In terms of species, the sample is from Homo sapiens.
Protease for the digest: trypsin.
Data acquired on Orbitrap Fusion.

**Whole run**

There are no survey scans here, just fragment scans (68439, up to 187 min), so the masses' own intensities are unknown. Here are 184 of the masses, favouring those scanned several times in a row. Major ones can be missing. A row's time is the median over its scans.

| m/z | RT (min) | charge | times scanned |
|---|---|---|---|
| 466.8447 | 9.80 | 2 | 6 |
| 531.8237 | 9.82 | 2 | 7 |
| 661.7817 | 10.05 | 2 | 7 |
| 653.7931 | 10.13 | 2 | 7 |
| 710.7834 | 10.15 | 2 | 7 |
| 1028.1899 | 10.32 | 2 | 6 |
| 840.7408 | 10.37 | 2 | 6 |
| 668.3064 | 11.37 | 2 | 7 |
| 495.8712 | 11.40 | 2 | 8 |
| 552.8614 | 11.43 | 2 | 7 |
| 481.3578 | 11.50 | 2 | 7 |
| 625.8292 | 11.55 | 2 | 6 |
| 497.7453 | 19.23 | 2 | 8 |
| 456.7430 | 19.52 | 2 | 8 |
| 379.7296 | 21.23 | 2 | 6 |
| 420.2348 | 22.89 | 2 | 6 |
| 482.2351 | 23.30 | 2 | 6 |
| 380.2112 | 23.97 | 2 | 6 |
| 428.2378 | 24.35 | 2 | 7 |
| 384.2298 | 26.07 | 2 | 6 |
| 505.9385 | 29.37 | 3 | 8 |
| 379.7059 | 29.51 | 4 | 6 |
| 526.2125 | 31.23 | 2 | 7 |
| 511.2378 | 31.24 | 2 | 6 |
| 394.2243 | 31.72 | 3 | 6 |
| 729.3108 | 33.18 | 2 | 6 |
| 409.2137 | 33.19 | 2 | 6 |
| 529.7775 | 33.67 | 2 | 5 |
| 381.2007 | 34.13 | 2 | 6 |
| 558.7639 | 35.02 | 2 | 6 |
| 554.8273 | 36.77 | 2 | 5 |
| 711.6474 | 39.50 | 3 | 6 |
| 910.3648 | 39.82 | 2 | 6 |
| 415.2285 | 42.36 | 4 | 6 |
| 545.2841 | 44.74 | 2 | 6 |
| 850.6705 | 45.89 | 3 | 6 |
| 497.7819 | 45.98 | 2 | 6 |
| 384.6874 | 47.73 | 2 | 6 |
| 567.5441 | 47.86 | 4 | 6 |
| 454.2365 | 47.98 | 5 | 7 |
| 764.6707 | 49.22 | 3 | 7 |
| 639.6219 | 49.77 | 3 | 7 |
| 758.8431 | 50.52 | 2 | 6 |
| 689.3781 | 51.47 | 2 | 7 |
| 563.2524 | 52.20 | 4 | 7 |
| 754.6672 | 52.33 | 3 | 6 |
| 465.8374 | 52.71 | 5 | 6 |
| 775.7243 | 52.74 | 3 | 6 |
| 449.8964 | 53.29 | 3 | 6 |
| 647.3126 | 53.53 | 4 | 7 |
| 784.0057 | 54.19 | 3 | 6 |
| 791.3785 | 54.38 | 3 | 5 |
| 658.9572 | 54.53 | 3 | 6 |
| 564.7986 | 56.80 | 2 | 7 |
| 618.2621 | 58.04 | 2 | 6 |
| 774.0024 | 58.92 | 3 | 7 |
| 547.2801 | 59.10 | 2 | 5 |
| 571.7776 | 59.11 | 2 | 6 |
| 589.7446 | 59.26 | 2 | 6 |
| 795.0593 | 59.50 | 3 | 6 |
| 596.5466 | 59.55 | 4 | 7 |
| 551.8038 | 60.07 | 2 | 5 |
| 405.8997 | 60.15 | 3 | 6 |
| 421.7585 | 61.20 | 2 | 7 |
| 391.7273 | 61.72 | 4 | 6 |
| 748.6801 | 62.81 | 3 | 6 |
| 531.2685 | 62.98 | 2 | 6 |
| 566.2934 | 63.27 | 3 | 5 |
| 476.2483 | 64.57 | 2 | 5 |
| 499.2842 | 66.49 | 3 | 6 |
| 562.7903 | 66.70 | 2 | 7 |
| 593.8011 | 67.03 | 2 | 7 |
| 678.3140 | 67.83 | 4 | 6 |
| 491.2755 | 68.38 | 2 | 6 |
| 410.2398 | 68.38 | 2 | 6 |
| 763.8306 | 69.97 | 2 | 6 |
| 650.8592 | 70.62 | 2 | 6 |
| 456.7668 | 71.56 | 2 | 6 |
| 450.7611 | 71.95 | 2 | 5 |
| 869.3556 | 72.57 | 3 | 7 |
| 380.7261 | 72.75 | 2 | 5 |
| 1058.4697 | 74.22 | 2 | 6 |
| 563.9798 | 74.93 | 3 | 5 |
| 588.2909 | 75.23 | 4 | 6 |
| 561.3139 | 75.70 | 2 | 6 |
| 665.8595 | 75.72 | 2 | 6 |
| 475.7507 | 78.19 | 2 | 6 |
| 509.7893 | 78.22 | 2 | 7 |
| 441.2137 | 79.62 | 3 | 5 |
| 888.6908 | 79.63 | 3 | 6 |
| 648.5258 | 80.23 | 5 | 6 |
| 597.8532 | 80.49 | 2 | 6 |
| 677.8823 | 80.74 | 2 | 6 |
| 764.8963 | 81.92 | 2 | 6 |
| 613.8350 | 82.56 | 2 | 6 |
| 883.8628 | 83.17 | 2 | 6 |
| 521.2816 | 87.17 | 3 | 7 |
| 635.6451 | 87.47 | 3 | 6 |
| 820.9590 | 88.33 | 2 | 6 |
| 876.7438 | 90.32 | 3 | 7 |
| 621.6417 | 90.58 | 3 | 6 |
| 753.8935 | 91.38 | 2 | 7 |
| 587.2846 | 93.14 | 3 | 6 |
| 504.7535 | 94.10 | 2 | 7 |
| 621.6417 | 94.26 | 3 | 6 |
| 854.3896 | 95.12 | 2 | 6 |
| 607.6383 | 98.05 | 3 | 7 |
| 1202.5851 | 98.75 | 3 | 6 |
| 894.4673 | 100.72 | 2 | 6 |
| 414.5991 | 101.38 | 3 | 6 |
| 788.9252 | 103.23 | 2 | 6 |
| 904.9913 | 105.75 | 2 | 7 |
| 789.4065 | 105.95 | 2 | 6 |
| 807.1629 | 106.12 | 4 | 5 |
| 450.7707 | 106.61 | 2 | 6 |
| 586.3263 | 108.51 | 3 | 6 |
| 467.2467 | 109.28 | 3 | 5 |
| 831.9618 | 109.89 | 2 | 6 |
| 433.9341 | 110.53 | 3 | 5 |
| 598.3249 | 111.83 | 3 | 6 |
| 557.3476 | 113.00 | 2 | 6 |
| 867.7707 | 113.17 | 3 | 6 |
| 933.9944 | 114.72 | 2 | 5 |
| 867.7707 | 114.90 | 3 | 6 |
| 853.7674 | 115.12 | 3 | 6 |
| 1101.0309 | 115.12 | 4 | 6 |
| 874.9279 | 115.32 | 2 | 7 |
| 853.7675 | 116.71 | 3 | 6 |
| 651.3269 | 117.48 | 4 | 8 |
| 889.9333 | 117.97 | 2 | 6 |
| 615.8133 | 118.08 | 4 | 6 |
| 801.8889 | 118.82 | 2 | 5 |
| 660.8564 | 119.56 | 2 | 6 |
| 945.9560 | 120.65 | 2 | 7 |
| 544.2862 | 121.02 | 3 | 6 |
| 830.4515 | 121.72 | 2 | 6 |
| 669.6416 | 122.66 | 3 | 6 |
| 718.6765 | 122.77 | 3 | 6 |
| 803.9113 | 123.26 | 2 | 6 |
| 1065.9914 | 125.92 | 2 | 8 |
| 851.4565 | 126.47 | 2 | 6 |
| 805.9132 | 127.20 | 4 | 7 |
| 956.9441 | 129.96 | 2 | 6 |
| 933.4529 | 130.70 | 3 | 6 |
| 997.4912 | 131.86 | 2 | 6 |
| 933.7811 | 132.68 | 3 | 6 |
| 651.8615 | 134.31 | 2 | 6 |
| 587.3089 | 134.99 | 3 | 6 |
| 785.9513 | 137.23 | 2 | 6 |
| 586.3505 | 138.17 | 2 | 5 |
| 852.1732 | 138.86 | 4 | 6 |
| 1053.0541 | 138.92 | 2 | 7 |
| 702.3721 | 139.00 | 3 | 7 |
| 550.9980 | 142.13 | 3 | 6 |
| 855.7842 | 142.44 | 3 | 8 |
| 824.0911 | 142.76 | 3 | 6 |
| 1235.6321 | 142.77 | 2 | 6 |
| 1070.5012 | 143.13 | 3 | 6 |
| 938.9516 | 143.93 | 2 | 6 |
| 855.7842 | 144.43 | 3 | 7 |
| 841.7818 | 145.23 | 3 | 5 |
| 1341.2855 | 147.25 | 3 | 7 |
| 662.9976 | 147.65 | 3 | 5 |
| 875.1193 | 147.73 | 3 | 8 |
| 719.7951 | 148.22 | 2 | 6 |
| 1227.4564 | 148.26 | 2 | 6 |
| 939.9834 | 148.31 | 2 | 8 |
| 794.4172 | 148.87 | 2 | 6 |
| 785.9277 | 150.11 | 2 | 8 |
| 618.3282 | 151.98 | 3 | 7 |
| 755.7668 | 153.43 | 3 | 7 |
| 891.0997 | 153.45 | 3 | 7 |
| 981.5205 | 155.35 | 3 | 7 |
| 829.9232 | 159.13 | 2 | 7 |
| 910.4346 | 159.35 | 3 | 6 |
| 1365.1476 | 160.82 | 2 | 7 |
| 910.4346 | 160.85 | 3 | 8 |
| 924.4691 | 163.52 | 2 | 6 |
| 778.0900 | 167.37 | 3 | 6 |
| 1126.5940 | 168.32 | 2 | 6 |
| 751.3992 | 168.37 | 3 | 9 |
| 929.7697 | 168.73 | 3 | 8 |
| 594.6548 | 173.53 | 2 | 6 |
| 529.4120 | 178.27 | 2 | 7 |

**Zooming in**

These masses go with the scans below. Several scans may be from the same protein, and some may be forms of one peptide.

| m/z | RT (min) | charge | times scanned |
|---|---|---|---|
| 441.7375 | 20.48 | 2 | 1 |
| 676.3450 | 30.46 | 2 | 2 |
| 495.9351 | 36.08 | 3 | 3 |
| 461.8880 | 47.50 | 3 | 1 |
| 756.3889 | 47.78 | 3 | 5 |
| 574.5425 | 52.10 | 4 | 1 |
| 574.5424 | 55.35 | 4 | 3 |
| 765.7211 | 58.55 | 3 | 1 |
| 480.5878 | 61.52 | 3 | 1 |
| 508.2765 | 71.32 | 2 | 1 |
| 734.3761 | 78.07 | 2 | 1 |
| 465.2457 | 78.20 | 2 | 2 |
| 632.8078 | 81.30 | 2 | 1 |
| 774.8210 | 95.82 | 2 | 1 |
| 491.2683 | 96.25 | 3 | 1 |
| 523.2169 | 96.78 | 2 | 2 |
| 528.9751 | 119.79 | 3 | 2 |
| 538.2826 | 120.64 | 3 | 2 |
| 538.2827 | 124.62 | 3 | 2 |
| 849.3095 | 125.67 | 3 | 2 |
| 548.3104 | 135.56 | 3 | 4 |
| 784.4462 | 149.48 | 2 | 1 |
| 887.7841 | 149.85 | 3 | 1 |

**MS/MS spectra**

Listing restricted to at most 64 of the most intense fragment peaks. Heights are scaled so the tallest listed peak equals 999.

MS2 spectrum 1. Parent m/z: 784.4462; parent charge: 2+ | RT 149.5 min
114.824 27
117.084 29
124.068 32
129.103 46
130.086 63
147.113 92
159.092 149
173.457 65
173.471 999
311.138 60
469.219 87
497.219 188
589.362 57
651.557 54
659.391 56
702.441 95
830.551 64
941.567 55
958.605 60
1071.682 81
Annotated peaks: y1 = 147.113, y5 = 589.362, y6 = 702.441, y7 = 830.551, y8 = 958.605, y9 = 1071.682, b3 = 311.138, b4 = 497.219, y1-H2O = 129.103, y1-NH3 = 130.086, y8-NH3 = 941.567, immonium W = 159.092
Candidates, best first: {"[-17.0265]-QQAWIQKISELIK": "99%"}
From: Cell growth-regulating nucleolar protein (LYAR, Q9NX58)

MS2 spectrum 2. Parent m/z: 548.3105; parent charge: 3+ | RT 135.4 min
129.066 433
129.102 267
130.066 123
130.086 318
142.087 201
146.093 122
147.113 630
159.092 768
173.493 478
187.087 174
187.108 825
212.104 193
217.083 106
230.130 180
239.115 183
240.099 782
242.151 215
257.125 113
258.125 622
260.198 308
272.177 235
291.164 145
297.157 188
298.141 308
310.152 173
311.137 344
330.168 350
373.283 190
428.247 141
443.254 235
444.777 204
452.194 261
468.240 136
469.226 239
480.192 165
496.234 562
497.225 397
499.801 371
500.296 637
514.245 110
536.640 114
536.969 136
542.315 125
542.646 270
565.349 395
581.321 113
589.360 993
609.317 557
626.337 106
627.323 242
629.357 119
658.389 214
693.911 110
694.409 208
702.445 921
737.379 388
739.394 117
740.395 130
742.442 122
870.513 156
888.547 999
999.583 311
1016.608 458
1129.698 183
Against scan 1, the neutral mass is about 75.03 Da heavier. Shared peaks include that scan's y1, y5 and y6.
Annotated peaks: y1 = 147.113, y2 = 260.198, y3 = 373.283, y5 = 589.360, y6 = 702.445, y7 = 888.547, y7²⁺ = 444.777, y8 = 1016.608, y9 = 1129.698, y9²⁺ = 565.349, y10²⁺ = 658.389, y11²⁺ = 693.911, b2 = 257.125, b4 = 514.245, y1-H2O = 129.102, y1-NH3 = 130.086, y8-NH3 = 999.583, y8-H2O²⁺ = 499.801, y8-NH3²⁺ = 500.296, b2-H2O = 239.115, b2-NH3 = 240.099, b3-H2O = 310.152, b3-NH3 = 311.137, b4-H2O = 496.234, b5-H2O = 609.317, b6-H2O = 737.379, b12-NH3²⁺ = 740.395, prec-H2O³⁺ = 542.315, int(SE) = 217.083, int(AW-CO) = 230.130, int(IQ) = 242.151, int(AW) = 258.125, int(ISE) = 330.168, int(ISEL) = 443.254, immonium W = 159.092
Candidates, best first: {"QQAWIQK[+58.0055]ISELIK": "75%"}
From: Cell growth-regulating nucleolar protein (LYAR, Q9NX58), if the peptide is right

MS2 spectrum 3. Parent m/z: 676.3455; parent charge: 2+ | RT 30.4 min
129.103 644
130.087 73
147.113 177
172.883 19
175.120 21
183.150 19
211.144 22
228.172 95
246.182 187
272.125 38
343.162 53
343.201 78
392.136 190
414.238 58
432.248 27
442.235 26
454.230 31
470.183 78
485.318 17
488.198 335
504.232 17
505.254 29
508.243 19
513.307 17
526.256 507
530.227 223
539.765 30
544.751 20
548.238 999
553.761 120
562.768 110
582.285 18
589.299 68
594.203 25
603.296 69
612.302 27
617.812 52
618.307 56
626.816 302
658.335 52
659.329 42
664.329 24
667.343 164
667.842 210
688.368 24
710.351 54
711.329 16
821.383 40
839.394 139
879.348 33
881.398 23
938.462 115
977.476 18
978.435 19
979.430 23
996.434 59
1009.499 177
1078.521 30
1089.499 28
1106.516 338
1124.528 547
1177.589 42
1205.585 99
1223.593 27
Annotated peaks: y1 = 147.113, y2 = 246.182, y4 = 432.248, y6 = 688.368, y7 = 839.394, y8 = 938.462, y9 = 1009.499, y9²⁺ = 505.254, y10 = 1124.528, y10²⁺ = 562.768, y11²⁺ = 626.816, b2 = 228.172, b3 = 343.201, b4 = 414.238, b5 = 513.307, b6 = 664.329, b9 = 977.476, b10 = 1106.516, b10²⁺ = 553.761, b11 = 1205.585, b11²⁺ = 603.296, y1-H2O = 129.103, y1-NH3 = 130.087, y7-H2O = 821.383, y11-H2O²⁺ = 617.812, y11-NH3²⁺ = 618.307, b2-NH3 = 211.144, b10-NH3 = 1089.499, b10-H2O²⁺ = 544.751, a10 = 1078.521, a11 = 1177.589, prec-H2O²⁺ = 667.343, prec-NH3²⁺ = 667.842
Candidates, best first: {"VKDAVEQQGEVK plus a sodium ion in place of a proton (+21.982 Da), site not determined": "90%"}
From: Cell growth-regulating nucleolar protein (LYAR, Q9NX58)

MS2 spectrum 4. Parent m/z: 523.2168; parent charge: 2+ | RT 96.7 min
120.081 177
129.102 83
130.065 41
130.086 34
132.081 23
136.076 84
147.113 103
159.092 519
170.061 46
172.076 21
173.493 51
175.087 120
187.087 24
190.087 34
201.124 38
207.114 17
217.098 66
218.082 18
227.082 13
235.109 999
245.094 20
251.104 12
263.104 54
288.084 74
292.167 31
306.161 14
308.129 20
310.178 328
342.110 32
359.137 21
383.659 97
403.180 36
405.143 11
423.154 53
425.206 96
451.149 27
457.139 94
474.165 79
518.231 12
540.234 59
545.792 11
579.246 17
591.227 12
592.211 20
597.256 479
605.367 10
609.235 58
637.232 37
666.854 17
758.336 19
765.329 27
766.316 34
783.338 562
Annotated peaks: y1 = 147.113, y2 = 310.178, y3 = 425.206, y4 = 540.234, y5 = 597.256, y6 = 783.338, b2 = 263.104, y1-H2O = 129.102, y1-NH3 = 130.086, y2-H2O = 292.167, y5-H2O = 579.246, y6-H2O = 765.329, y6-NH3 = 766.316, y6-NH3²⁺ = 383.659, b2-H2O = 245.094, a2 = 235.109, int(GDD) = 288.084, int(WGD) = 359.137, int(GDDY) = 451.149, int(WGDD) = 474.165, immonium F = 120.081, immonium Y = 136.076, immonium W = 159.092
Candidates, best first: {"DFWGDDYK": "99%"}
From: Cell growth-regulating nucleolar protein (LYAR, Q9NX58)

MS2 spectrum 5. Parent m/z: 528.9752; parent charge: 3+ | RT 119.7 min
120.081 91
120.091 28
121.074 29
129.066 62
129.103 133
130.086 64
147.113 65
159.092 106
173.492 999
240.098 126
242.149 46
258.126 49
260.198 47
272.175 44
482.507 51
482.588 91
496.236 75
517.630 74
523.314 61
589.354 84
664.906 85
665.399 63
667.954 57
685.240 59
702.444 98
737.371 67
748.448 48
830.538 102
Relative to scan 1, the neutral mass is about 17.03 Da heavier. Recurring here: scan 1's y1, y5, y6 and y7.
Annotated peaks: y1 = 147.113, y2 = 260.198, y5 = 589.354, y6 = 702.444, y7 = 830.538, y11²⁺ = 664.906, y1-H2O = 129.103, y1-NH3 = 130.086, b2-NH3 = 240.098, b4-H2O = 496.236, b6-H2O = 737.371, immonium W = 159.092
Candidates, best first: {"QQAWIQKISELIK": "99%"}
From: Cell growth-regulating nucleolar protein (LYAR, Q9NX58)

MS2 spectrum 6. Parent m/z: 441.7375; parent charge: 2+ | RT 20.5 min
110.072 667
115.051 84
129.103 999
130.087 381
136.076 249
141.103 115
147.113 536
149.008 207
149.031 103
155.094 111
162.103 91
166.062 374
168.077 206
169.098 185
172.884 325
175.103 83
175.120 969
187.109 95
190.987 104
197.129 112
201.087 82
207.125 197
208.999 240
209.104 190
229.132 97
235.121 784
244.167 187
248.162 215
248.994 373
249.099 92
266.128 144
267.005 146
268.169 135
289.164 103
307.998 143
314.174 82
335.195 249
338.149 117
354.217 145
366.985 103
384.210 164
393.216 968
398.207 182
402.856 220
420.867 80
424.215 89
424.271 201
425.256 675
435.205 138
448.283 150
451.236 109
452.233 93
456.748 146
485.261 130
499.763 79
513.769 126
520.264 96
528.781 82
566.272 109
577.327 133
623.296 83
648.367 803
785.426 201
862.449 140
Annotated peaks: y1 = 147.113, y2 = 248.162, y3 = 335.195, y4 = 448.283, y5 = 577.327, y5²⁺ = 289.164, y6 = 648.367, y7 = 785.426, y7²⁺ = 393.216, b2 = 235.121, b4 = 435.205, y1-H2O = 129.103, y1-NH3 = 130.087, y7-H2O²⁺ = 384.210, a2 = 207.125, int(AEI) = 314.174, int(HAE) = 338.149, int(HAEI) = 451.236, immonium H = 110.072
Candidates, best first: {"PHAEISTK": "99%"}
From: Cell growth-regulating nucleolar protein (LYAR, Q9NX58)

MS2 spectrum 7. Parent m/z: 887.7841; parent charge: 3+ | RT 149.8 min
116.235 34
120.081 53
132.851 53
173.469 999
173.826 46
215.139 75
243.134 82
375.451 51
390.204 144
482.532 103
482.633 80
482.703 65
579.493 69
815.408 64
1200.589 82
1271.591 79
Annotated peaks: y3 = 390.204, b2 = 243.134, b21²⁺ = 1200.589, y15-H2O²⁺ = 815.408, a2 = 215.139
Candidates, best first: {"LEELLRQMC[+58.0055]QAAKAIGNTELENK at M+1": "60%"}
From: Exosome RNA helicase MTR4 (MTREX, P42285), if the peptide is right

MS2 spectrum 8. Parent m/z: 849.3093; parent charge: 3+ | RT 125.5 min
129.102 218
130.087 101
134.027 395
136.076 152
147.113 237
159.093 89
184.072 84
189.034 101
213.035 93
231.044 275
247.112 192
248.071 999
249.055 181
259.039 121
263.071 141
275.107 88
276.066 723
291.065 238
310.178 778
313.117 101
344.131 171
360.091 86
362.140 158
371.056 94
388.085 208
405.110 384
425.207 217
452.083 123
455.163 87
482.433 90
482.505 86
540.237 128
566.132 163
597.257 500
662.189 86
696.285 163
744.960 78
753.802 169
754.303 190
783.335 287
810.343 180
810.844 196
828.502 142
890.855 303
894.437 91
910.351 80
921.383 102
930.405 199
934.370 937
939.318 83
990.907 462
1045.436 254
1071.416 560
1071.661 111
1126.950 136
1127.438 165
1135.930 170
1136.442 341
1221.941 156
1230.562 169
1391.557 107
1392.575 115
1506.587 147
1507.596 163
Compared with scan 4, the neutral mass is about 1500.49 Da heavier. Shared peaks include that scan's y1, y2, y3, y4, y5 and y6.
Annotated peaks: y1 = 147.113, y2 = 310.178, y3 = 425.207, y4 = 540.237, y5 = 597.257, y6 = 783.335, y7 = 930.405, y8 = 1045.436, y10 = 1230.562, y11 = 1391.557, y11²⁺ = 696.285, y12 = 1506.587, y12²⁺ = 753.802, y13²⁺ = 810.343, y14²⁺ = 890.855, y15²⁺ = 934.370, y16²⁺ = 990.907, y17²⁺ = 1071.416, y18²⁺ = 1135.930, b2 = 276.066, b3 = 405.110, b4 = 566.132, y1-H2O = 129.102, y1-NH3 = 130.087, y18-H2O²⁺ = 1126.950, y18-NH3²⁺ = 1127.438, b2-NH3 = 259.039, b3-NH3 = 388.085, b5-NH3 = 662.189, a2 = 248.071, int(SC[+58.0055]-H2O) = 231.044, int(C[+58.0055]L-CO) = 247.112, int(SC[+58.0055]) = 249.055, int(C[+58.0055]E-CO) = 263.071, int(C[+58.0055]L) = 275.107, int(C[+58.0055]E) = 291.065, int(C[+58.0055]LS-H2O) = 344.131, int(C[+58.0055]LS) = 362.140, int(C[+58.0055]EC[+58.0055]) = 452.083, immonium Y = 136.076, immonium W = 159.093, y12²⁺ 13C = 754.303, y13²⁺ 13C = 810.844, y12 13C = 1507.596
Candidates, best first: {"NC[+58.0055]EC[+58.0055]LSC[+58.0055]IDC[+58.0055]GKDFWGDDYK": "99%"}
From: Cell growth-regulating nucleolar protein (LYAR, Q9NX58)

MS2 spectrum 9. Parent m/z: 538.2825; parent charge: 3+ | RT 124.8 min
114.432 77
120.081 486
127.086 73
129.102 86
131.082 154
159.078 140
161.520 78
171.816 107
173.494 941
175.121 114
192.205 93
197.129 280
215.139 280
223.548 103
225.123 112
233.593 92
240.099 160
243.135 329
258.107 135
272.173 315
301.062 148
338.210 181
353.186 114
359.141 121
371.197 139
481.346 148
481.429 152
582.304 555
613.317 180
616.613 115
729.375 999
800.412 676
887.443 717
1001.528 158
Annotated peaks: y1 = 175.121, y2 = 272.173, y5 = 582.304, y6 = 729.375, y7 = 800.412, y8 = 887.443, b2 = 243.135, b5 = 613.317, b2-H2O = 225.123, b3-H2O = 338.210, a2 = 215.139, int(SA-CO) = 131.082, int(SA) = 159.078, int(VP) = 197.129, int(LEQ-H2O) = 353.186, int(FD[-18.0106]N) = 359.141, int(LEQ) = 371.197, immonium F = 120.081
Candidates, best first: {"ELLEQISAFD[-18.0106]NVPR": "85%"}
From: Cell growth-regulating nucleolar protein (LYAR, Q9NX58)

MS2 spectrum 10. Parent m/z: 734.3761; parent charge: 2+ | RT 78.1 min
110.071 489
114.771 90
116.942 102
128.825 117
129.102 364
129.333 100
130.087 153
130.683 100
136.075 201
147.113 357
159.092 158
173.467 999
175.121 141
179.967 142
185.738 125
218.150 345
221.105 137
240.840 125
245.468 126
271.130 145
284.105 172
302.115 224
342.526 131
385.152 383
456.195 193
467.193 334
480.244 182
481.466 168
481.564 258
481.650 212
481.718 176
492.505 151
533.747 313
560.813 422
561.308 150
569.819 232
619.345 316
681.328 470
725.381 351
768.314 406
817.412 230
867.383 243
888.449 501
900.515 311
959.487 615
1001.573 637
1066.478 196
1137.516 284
Annotated peaks: y1 = 147.113, y2 = 218.150, y9 = 900.515, y10 = 1001.573, y11²⁺ = 569.819, y12²⁺ = 619.345, b4 = 467.193, b7 = 768.314, b8 = 867.383, b10 = 1066.478, b10²⁺ = 533.747, b11 = 1137.516, y1-H2O = 129.102, y1-NH3 = 130.087, y11-H2O²⁺ = 560.813, y11-NH3²⁺ = 561.308, prec-H2O²⁺ = 725.381, immonium H = 110.071
Candidates, best first: {"S[+27.9949]DVHTEAVQAALAK": "65%", "[+27.9949]-SDVHTEAVQAALAK": "15%"}
From: Disco-interacting protein 2 homolog A (DIP2A, Q14689) (or a close relative), if the peptide is right

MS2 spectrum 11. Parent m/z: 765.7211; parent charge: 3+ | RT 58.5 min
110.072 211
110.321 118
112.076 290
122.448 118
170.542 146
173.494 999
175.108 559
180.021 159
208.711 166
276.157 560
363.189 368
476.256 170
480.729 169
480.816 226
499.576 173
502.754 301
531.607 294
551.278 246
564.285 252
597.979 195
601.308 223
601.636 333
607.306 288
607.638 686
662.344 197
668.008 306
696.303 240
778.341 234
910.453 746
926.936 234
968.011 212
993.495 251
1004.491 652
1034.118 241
Annotated peaks: y2 = 276.157, y3 = 363.189, y8 = 910.453, b8 = 1004.491, b8²⁺ = 502.754, b9²⁺ = 551.278, immonium H = 110.072
Candidates, best first: {"EQDQRPLHPVANPHAEIST[+27.9949]K": "25%", "EQDQRPLHPVANPHAEIS[+27.9949]TK": "10%", "EQDQRPLHPVANPHAEISTK[+27.9949]": "5%"}
From: Cell growth-regulating nucleolar protein (LYAR, Q9NX58), if the peptide is right

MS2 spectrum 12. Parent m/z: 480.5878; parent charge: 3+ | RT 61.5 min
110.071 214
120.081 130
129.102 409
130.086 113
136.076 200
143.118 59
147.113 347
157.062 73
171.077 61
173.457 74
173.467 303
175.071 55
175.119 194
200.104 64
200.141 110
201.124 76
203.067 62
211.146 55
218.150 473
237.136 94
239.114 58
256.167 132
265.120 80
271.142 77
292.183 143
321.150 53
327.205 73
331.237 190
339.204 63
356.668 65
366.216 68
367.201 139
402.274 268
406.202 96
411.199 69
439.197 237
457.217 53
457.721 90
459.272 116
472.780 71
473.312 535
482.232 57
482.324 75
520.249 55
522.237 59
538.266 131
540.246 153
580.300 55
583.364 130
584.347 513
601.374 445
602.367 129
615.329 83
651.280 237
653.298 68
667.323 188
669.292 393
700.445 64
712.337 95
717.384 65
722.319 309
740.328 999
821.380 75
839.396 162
Annotated peaks: y1 = 147.113, y2 = 218.150, y3 = 331.237, y4 = 402.274, y5 = 473.312, y6 = 601.374, y7 = 700.445, b2 = 203.067, b4 = 439.197, b5 = 540.246, b6 = 669.292, b7 = 740.328, b8 = 839.396, y1-H2O = 129.102, y1-NH3 = 130.086, y2-H2O = 200.141, y2-NH3 = 201.124, y6-NH3 = 584.347, b5-H2O = 522.237, b6-H2O = 651.280, b7-H2O = 722.319, b8-H2O = 821.380, b8-H2O²⁺ = 411.199, a2 = 175.071, int(QA) = 200.104, int(VH) = 237.136, int(HT) = 239.114, int(AAL) = 256.167, int(QAA) = 271.142, int(AALA) = 327.205, immonium H = 110.071
Candidates, best first: {"SDVHTEAVQAALAK": "99%"}
From: Disco-interacting protein 2 homolog A (DIP2A, Q14689) (or a close relative)

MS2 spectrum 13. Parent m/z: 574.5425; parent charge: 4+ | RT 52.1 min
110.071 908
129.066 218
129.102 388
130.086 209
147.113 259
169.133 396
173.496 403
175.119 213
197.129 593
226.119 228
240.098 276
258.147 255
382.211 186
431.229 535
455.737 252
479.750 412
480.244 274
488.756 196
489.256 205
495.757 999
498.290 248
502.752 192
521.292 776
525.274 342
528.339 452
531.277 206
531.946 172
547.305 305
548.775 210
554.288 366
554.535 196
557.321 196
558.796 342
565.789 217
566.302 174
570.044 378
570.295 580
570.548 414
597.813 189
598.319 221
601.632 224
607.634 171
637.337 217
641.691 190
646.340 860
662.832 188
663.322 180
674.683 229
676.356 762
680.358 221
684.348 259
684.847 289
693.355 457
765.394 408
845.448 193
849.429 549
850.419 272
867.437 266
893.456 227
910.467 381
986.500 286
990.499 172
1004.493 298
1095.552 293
Annotated peaks: y1 = 147.113, y6 = 676.356, y8 = 910.467, y8²⁺ = 455.737, y10 = 1095.552, y11²⁺ = 597.813, y12²⁺ = 646.340, y12³⁺ = 431.229, b7 = 867.437, b8 = 1004.493, b8²⁺ = 502.752, b12²⁺ = 693.355, y1-H2O = 129.102, y1-NH3 = 130.086, y12-H2O²⁺ = 637.337, b2-H2O = 240.098, b7-H2O = 849.429, b12-H2O²⁺ = 684.348, b12-NH3²⁺ = 684.847, prec-H2O⁴⁺ = 570.044, prec-NH3⁴⁺ = 570.295, int(PV-CO) = 169.133, int(PV) = 197.129, int(PVAN) = 382.211, immonium H = 110.071, prec-NH3⁴⁺ 13C = 570.548, y11²⁺ 13C = 598.319
Candidates, best first: {"EQDQRPLHPVANPHAEIS[+27.9949]TK": "20%", "EQDQRPLHPVANPHAEIST[+27.9949]K": "20%"}
From: Cell growth-regulating nucleolar protein (LYAR, Q9NX58), if the peptide is right

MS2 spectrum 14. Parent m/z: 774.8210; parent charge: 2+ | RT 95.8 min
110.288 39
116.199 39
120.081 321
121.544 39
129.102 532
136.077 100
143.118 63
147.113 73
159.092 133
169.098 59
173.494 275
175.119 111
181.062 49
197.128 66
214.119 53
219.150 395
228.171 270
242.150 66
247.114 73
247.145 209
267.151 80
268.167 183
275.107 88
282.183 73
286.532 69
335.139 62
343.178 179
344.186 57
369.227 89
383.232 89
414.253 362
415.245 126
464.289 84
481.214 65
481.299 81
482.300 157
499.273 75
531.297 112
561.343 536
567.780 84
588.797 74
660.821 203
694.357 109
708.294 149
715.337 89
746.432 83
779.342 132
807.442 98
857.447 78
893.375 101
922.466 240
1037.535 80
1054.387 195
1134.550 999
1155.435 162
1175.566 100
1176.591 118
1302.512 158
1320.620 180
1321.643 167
Annotated peaks: y1 = 147.113, y6 = 708.294, y7 = 779.342, y8 = 893.375, y9 = 1054.387, y10 = 1155.435, y11 = 1302.512, b2 = 247.145, y1-H2O = 129.102, y2-H2O = 228.171, y3-NH3 = 344.186, a2 = 219.150, immonium F = 120.081
Candidates, best first: {"VFFTC[+58.0055]NAC[+58.0055]GES[+27.9949]VK": "85%"}
From: Cell growth-regulating nucleolar protein (LYAR, Q9NX58)

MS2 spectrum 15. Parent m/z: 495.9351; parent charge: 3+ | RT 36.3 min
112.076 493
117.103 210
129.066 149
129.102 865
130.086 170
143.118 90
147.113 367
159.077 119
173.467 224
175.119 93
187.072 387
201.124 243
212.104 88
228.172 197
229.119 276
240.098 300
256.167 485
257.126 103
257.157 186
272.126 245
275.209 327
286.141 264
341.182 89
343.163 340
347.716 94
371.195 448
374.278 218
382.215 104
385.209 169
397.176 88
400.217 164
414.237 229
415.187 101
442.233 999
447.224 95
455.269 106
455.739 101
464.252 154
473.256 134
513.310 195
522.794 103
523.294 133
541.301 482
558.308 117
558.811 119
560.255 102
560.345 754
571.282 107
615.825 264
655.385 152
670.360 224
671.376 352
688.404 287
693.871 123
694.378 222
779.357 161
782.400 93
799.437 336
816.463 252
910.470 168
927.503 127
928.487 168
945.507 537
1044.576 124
Annotated peaks: y1 = 147.113, y2 = 275.209, y3 = 374.278, y5 = 560.345, y6 = 688.404, y7 = 816.463, y8 = 945.507, y8²⁺ = 473.256, y9 = 1044.576, y9²⁺ = 522.794, y10²⁺ = 558.308, y11²⁺ = 615.825, b2 = 256.167, b3 = 371.195, b4 = 442.233, b5 = 541.301, y1-H2O = 129.102, y1-NH3 = 130.086, y6-NH3 = 671.376, y7-NH3 = 799.437, y8-H2O = 927.503, y8-NH3 = 928.487, y8-H2O²⁺ = 464.252, b5-H2O = 523.294, a2 = 228.172, a4 = 414.237, a5 = 513.310, int(DA-CO) = 159.077, int(DA) = 187.072, int(VE-CO) = 201.124, int(VE) = 229.119, int(QQ) = 257.126, int(DAV) = 286.141, int(DAVE) = 415.187, y10²⁺ 13C = 558.811
Candidates, best first: {"[+27.9949]-VKDAVEQQGEVKK": "85%"}
From: Cell growth-regulating nucleolar protein (LYAR, Q9NX58)

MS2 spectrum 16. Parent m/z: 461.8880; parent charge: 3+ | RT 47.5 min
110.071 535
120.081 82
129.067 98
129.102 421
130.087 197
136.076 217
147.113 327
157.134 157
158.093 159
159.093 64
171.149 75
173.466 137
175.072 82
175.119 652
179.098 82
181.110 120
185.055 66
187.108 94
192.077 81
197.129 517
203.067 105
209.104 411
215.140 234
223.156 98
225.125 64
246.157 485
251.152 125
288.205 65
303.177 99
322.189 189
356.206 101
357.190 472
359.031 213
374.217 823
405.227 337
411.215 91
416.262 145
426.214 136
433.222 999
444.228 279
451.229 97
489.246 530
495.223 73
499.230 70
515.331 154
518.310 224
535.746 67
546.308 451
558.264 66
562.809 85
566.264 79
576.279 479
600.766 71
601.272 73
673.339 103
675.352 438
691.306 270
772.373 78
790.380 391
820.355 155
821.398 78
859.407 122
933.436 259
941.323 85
Annotated peaks: y1 = 175.119, y2 = 246.157, y3 = 374.217, y4 = 489.246, y5 = 576.279, y6 = 691.306, y7 = 820.355, y8 = 933.436, y9²⁺ = 535.746, b4 = 451.229, y1-NH3 = 158.093, y3-H2O = 356.206, y3-NH3 = 357.190, y3-NH3²⁺ = 179.098, y5-H2O = 558.264, b2-H2O = 225.125, b4-H2O = 433.222, b5-H2O = 546.308, b6-H2O = 675.352, b7-H2O = 790.380, a2 = 215.140, int(DS-CO) = 175.072, int(AH-CO) = 181.110, int(DS-H2O) = 185.055, int(DS) = 203.067, int(AH) = 209.104, int(HL-CO) = 223.156, int(HL) = 251.152, int(LAH) = 322.189, int(HLED) = 495.223, immonium H = 110.071
Candidates, best first: {"ELAHLEDSDQAR": "99%"}
From: Disco-interacting protein 2 homolog A (DIP2A, Q14689)

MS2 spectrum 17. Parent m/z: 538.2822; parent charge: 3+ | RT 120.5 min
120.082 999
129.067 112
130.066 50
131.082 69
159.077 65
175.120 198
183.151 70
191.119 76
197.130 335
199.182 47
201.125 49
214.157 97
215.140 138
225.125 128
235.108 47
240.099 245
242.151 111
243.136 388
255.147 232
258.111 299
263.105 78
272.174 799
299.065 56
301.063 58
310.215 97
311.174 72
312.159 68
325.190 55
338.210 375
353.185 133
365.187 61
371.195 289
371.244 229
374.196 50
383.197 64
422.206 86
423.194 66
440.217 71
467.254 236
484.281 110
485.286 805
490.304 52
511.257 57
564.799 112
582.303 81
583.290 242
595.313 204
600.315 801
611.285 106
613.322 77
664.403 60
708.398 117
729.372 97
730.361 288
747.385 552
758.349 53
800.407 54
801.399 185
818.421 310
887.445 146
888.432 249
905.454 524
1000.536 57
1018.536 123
The same precursor as scan 9, but 4 min earlier. A modification may sit on another residue here, which would move the fragments between the two sites. Shared peaks include scan 9's b2, b5, y1, y2 and y8.
Annotated peaks: y1 = 175.120, y2 = 272.174, y3 = 371.244, y4 = 485.286, y5 = 600.315, y6 = 747.385, y6²⁺ = 374.196, y7 = 818.421, y8 = 887.445, y9 = 1000.536, y10²⁺ = 564.799, b2 = 243.136, b5 = 613.322, y2-NH3 = 255.147, y5-H2O = 582.303, y5-NH3 = 583.290, y6-H2O = 729.372, y6-NH3 = 730.361, y6-H2O²⁺ = 365.187, y7-H2O = 800.407, y7-NH3 = 801.399, b2-H2O = 225.125, b3-H2O = 338.210, b4-H2O = 467.254, b5-H2O = 595.313, b6-H2O = 708.398, a2 = 215.140, int(VP) = 197.130, int(QI-CO) = 214.157, int(FD-CO) = 235.108, int(EQ-H2O) = 240.099, int(QI) = 242.151, int(EQ) = 258.111, int(FD) = 263.105, int(QIS[-18.0106]) = 311.174, int(LEQ-H2O) = 353.185, int(LEQ) = 371.195, int(EQIS[-18.0106]) = 440.217, int(LLEQ) = 484.281, immonium F = 120.082
Candidates, best first: {"ELLEQIS[-18.0106]AFDNVPR": "65%", "ELLE[-18.0106]QISAFDNVPR": "10%"}
From: Cell growth-regulating nucleolar protein (LYAR, Q9NX58), if the peptide is right

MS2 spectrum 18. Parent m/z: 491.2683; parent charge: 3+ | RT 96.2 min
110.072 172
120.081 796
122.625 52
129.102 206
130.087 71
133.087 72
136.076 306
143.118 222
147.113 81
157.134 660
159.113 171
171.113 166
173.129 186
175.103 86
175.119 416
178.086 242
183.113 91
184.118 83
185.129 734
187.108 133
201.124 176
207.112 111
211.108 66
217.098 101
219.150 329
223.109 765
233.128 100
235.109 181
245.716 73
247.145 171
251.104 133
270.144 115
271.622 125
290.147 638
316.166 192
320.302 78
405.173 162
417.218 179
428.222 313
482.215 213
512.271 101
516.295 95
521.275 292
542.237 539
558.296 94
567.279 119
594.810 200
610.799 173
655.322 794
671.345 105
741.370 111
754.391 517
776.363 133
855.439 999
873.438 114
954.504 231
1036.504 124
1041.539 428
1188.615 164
Annotated peaks: y1 = 175.119, y2 = 290.147, y3 = 405.173, y4 = 542.237, y4²⁺ = 271.622, y5 = 655.322, y6 = 754.391, y7 = 855.439, y7²⁺ = 428.222, y8 = 954.504, y9 = 1041.539, y9²⁺ = 521.275, y10 = 1188.615, y10²⁺ = 594.810, b2 = 185.129, y9-H2O²⁺ = 512.271, y12-NH3²⁺ = 671.345, a2 = 157.134, int(AV-CO) = 143.118, int(SV-CO) = 159.113, int(AV) = 171.113, int(VT-CO) = 173.129, int(VT-H2O) = 183.113, int(SV) = 187.108, int(VT) = 201.124, int(FS-CO) = 207.112, int(FS-H2O) = 217.098, int(VF-CO) = 219.150, int(FS) = 235.109, int(VF) = 247.145, immonium H = 110.072, immonium F = 120.081
Candidates, best first: {"IAVFSVTVLHDDR": "99%"}
From: Disco-interacting protein 2 homolog A (DIP2A, Q14689)

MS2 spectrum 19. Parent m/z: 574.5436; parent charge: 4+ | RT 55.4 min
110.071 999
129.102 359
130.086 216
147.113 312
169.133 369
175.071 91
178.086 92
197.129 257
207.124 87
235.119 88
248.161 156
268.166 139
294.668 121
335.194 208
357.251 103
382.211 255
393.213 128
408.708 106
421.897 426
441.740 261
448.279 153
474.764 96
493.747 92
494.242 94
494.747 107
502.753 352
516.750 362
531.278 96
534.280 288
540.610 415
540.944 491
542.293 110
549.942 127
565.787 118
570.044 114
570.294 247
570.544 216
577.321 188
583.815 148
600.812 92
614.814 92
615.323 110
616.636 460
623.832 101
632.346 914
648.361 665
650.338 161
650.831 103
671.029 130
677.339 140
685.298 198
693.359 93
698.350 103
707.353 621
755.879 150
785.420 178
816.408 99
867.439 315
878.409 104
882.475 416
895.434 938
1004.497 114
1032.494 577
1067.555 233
Relative to scan 6, this peptide measures about 1412.68 Da heavier. The peaks in common include scan 6's y1, y2, y3, y4, y5, y6, y7 and y7²⁺.
Annotated peaks: y1 = 147.113, y2 = 248.161, y3 = 335.194, y4 = 448.279, y5 = 577.321, y6 = 648.361, y7 = 785.420, y7²⁺ = 393.213, y8 = 882.475, y8²⁺ = 441.740, y10 = 1067.555, y10²⁺ = 534.280, y11²⁺ = 583.815, y12²⁺ = 632.346, y12³⁺ = 421.897, b5 = 685.298, b7 = 895.434, b8 = 1032.494, b8²⁺ = 516.750, b10²⁺ = 614.814, b11²⁺ = 650.338, b12²⁺ = 707.353, b13²⁺ = 755.879, b14³⁺ = 549.942, b16³⁺ = 616.636, y1-H2O = 129.102, y1-NH3 = 130.086, y12-NH3²⁺ = 623.832, b7-NH3 = 878.409, b12-H2O²⁺ = 698.350, a7 = 867.439, a8 = 1004.497, prec-H2O⁴⁺ = 570.044, prec-NH3⁴⁺ = 570.294, int(PV-CO) = 169.133, int(PV) = 197.129, int(HP-CO) = 207.124, int(HP) = 235.119, int(PVA) = 268.166, int(PVAN) = 382.211, immonium H = 110.071, prec-NH3⁴⁺ 13C = 570.544
Candidates, best first: {"[+27.9949]-EQDQRPLHPVANPHAEISTK": "80%"}
From: Cell growth-regulating nucleolar protein (LYAR, Q9NX58), if the peptide is right

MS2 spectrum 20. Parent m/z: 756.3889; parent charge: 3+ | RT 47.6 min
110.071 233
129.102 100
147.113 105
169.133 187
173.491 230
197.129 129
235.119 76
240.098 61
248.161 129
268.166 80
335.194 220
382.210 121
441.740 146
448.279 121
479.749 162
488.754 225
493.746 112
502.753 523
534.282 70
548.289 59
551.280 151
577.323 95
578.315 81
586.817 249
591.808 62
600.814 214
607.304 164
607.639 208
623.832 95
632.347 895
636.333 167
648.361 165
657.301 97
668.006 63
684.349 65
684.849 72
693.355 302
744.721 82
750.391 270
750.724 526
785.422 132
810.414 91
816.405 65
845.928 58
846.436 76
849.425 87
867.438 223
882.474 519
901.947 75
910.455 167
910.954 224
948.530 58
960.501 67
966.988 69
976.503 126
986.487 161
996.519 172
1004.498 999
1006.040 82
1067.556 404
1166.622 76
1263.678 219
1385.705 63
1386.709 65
Against scan 6, the neutral mass is about 1384.68 Da heavier. Recurring here: that scan's y1, y2, y3, y4, y5, y6 and y7.
Annotated peaks: y1 = 147.113, y2 = 248.161, y3 = 335.194, y4 = 448.279, y5 = 577.323, y6 = 648.361, y7 = 785.422, y8 = 882.474, y8²⁺ = 441.740, y9 = 996.519, y10 = 1067.556, y10²⁺ = 534.282, y11 = 1166.622, y12 = 1263.678, y12²⁺ = 632.347, b5 = 657.301, b7 = 867.438, b8 = 1004.498, b8²⁺ = 502.753, b9²⁺ = 551.280, b10²⁺ = 600.814, b11²⁺ = 636.333, b12 = 1385.705, b12²⁺ = 693.355, b14²⁺ = 810.414, b15²⁺ = 845.928, b16²⁺ = 910.455, b17²⁺ = 966.988, y1-H2O = 129.102, y12-NH3²⁺ = 623.832, b2-H2O = 240.098, b7-H2O = 849.425, b8-H2O = 986.487, b8-H2O²⁺ = 493.746, b10-H2O²⁺ = 591.808, b12-H2O²⁺ = 684.349, b16-NH3²⁺ = 901.947, a8 = 976.503, prec-H2O³⁺ = 750.391, prec-NH3³⁺ = 750.724, int(PV-CO) = 169.133, int(PV) = 197.129, int(HP) = 235.119, int(PVA) = 268.166, int(PVAN) = 382.210, int(PHAEI) = 548.289, immonium H = 110.071, b12-H2O²⁺ 13C = 684.849, b15²⁺ 13C = 846.436, b16²⁺ 13C = 910.954, b12 13C = 1386.709
Candidates, best first: {"EQDQRPLHPVANPHAEISTK": "99%"}
From: Cell growth-regulating nucleolar protein (LYAR, Q9NX58)

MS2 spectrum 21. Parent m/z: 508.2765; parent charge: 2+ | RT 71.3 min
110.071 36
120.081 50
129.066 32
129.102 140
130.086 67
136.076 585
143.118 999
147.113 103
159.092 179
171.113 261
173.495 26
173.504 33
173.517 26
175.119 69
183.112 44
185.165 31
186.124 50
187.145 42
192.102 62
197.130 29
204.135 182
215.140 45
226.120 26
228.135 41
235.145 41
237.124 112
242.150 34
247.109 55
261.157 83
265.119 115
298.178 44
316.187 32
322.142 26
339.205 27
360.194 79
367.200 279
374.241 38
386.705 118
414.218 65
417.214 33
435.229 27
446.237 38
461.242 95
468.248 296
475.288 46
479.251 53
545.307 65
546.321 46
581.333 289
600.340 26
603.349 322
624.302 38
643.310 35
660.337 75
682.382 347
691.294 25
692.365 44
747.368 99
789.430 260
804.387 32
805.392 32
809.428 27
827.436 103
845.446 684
Annotated peaks: y1 = 147.113, y2 = 204.135, y3 = 367.200, y4 = 468.248, y5 = 581.333, y6 = 682.382, y7 = 845.446, b2 = 171.113, b4 = 435.229, y1-H2O = 129.102, y1-NH3 = 130.086, y2-H2O = 186.124, y7-H2O = 827.436, y7-H2O²⁺ = 414.218, b4-H2O = 417.214, a2 = 143.118, int(TL-CO) = 187.145, int(TL-H2O) = 197.130, int(TL) = 215.140, int(YT-CO) = 237.124, int(YT-H2O) = 247.109, int(YT) = 265.119, int(TLT-H2O) = 298.178, int(TLT) = 316.187, int(TYG) = 322.142, int(YTLT) = 479.251, immonium Y = 136.076
Candidates, best first: {"AVYTLTYGK": "99%"}
From: Disco-interacting protein 2 homolog A (DIP2A, Q14689)

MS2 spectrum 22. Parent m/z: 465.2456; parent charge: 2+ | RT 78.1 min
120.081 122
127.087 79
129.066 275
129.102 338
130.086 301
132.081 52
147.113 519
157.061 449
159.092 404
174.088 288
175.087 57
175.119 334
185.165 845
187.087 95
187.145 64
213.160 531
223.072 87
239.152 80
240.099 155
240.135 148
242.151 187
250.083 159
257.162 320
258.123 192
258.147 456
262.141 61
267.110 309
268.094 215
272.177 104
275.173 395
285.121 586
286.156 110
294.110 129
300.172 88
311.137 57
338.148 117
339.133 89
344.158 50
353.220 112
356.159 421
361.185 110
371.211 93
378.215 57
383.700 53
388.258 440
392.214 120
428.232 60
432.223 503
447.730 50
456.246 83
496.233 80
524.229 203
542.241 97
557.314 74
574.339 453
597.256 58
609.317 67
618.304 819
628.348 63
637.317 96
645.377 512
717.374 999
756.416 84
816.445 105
Annotated peaks: y1 = 147.113, y2 = 275.173, y3 = 388.258, y4 = 574.339, y5 = 645.377, b1 = 157.061, b2 = 285.121, b3 = 356.159, b4 = 542.241, y1-H2O = 129.102, y1-NH3 = 130.086, y2-H2O = 257.162, y2-NH3 = 258.147, y4-NH3 = 557.314, y5-NH3 = 628.348, y6-NH3 = 756.416, b2-H2O = 267.110, b2-NH3 = 268.094, b3-H2O = 338.148, b3-NH3 = 339.133, b4-H2O = 524.229, b5-H2O = 637.317, a1 = 129.066, prec-H2O²⁺ = 456.246, int(IQ) = 242.151, int(AW) = 258.123, int(WI-CO) = 272.177, int(WI) = 300.172, int(AWI) = 371.211, int(WIQ) = 428.232, immonium W = 159.092
Candidates, best first: {"[+27.9949]-QQAWIQK": "90%"}
From: Cell growth-regulating nucleolar protein (LYAR, Q9NX58)

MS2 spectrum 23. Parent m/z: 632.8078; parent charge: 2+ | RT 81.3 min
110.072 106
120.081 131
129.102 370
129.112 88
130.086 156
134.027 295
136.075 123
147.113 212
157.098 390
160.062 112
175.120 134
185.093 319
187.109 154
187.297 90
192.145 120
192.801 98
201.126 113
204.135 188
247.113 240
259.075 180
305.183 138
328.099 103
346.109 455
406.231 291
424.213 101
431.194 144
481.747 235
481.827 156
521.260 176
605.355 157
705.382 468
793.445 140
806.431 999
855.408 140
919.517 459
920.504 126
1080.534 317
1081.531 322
Annotated peaks: y1 = 147.113, y2 = 204.135, y3 = 305.183, y4 = 406.231, y5 = 521.260, y7 = 705.382, y8 = 806.431, y9 = 919.517, y10 = 1080.534, b2 = 185.093, b3 = 346.109, y1-H2O = 129.102, y1-NH3 = 130.086, y2-NH3 = 187.109, b3-H2O = 328.099, a2 = 157.098, int(PC[+58.0055]) = 259.075, y10 13C = 1081.531
Candidates, best first: {"SPC[+58.0055]LTALDTTGK": "99%"}
From: Disco-interacting protein 2 homolog A (DIP2A, Q14689)

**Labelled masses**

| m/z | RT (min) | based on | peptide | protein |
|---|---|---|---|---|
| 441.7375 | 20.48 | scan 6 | PHAEISTK | LYAR |
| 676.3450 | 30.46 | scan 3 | VKDAVEQQGEVK, carrying a sodium ion in place of a proton (+21.982 Da) at an undetermined site | LYAR |
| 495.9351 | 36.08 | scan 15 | [+27.9949]-VKDAVEQQGEVKK | LYAR |
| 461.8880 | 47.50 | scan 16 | ELAHLEDSDQAR | DIP2A |
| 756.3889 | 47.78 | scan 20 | EQDQRPLHPVANPHAEISTK | LYAR |
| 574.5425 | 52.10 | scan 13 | EQDQRPLHPVANPHAEIS[+27.9949]TK (only a guess) | LYAR, if the peptide is right |
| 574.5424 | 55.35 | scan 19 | [+27.9949]-EQDQRPLHPVANPHAEISTK (uncertain) | LYAR, if the peptide is right |
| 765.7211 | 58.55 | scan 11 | EQDQRPLHPVANPHAEIST[+27.9949]K (only a guess) | LYAR, if the peptide is right |
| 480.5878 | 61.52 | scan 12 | SDVHTEAVQAALAK | DIP2A (or a close relative) |
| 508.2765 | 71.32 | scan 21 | AVYTLTYGK | DIP2A |
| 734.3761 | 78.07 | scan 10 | S[+27.9949]DVHTEAVQAALAK (uncertain) | DIP2A (or a close relative), if the peptide is right |
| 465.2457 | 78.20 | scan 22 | [+27.9949]-QQAWIQK | LYAR |
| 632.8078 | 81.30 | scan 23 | SPC[+58.0055]LTALDTTGK | DIP2A |
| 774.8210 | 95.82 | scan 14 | VFFTC[+58.0055]NAC[+58.0055]GES[+27.9949]VK | LYAR |
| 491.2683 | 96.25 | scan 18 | IAVFSVTVLHDDR | DIP2A |
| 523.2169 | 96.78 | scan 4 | DFWGDDYK | LYAR |
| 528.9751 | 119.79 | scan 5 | QQAWIQKISELIK | LYAR |
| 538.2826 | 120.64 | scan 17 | ELLEQIS[-18.0106]AFDNVPR (uncertain) | LYAR, if the peptide is right |
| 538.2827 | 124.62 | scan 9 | ELLEQISAFD[-18.0106]NVPR | LYAR |
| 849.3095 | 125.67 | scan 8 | NC[+58.0055]EC[+58.0055]LSC[+58.0055]IDC[+58.0055]GKDFWGDDYK | LYAR |
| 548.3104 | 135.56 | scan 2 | QQAWIQK[+58.0055]ISELIK (uncertain) | LYAR, if the peptide is right |
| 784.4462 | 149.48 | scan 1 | [-17.0265]-QQAWIQKISELIK | LYAR |
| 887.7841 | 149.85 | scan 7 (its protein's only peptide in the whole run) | LEELLRQMC[+58.0055]QAAKAIGNTELENK at M+1 (uncertain) | MTREX, if the peptide is right (rests on one peptide) |

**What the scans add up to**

- Scans 1, 3, 4, 5, 6, 8, 9, 14, 15, 20 and 22: 10 peptides of Cell growth-regulating nucleolar protein (LYAR, Q9NX58). These scans cover residues 2-14, 27-46, 74-86, 96-109, 149-168 and 174-186 of its 379 residues. Scans 2, 11, 13, 17 and 19 may belong here too.
- Scans 12, 16, 18, 21 and 23: 5 peptides of Disco-interacting protein 2 homolog A (DIP2A, Q14689). These scans cover residues 94-107, 349-369, 842-854 and 971-982 of its 1571 residues. 1 of the peptides could also come from a close relative. Scan 10 may belong here too.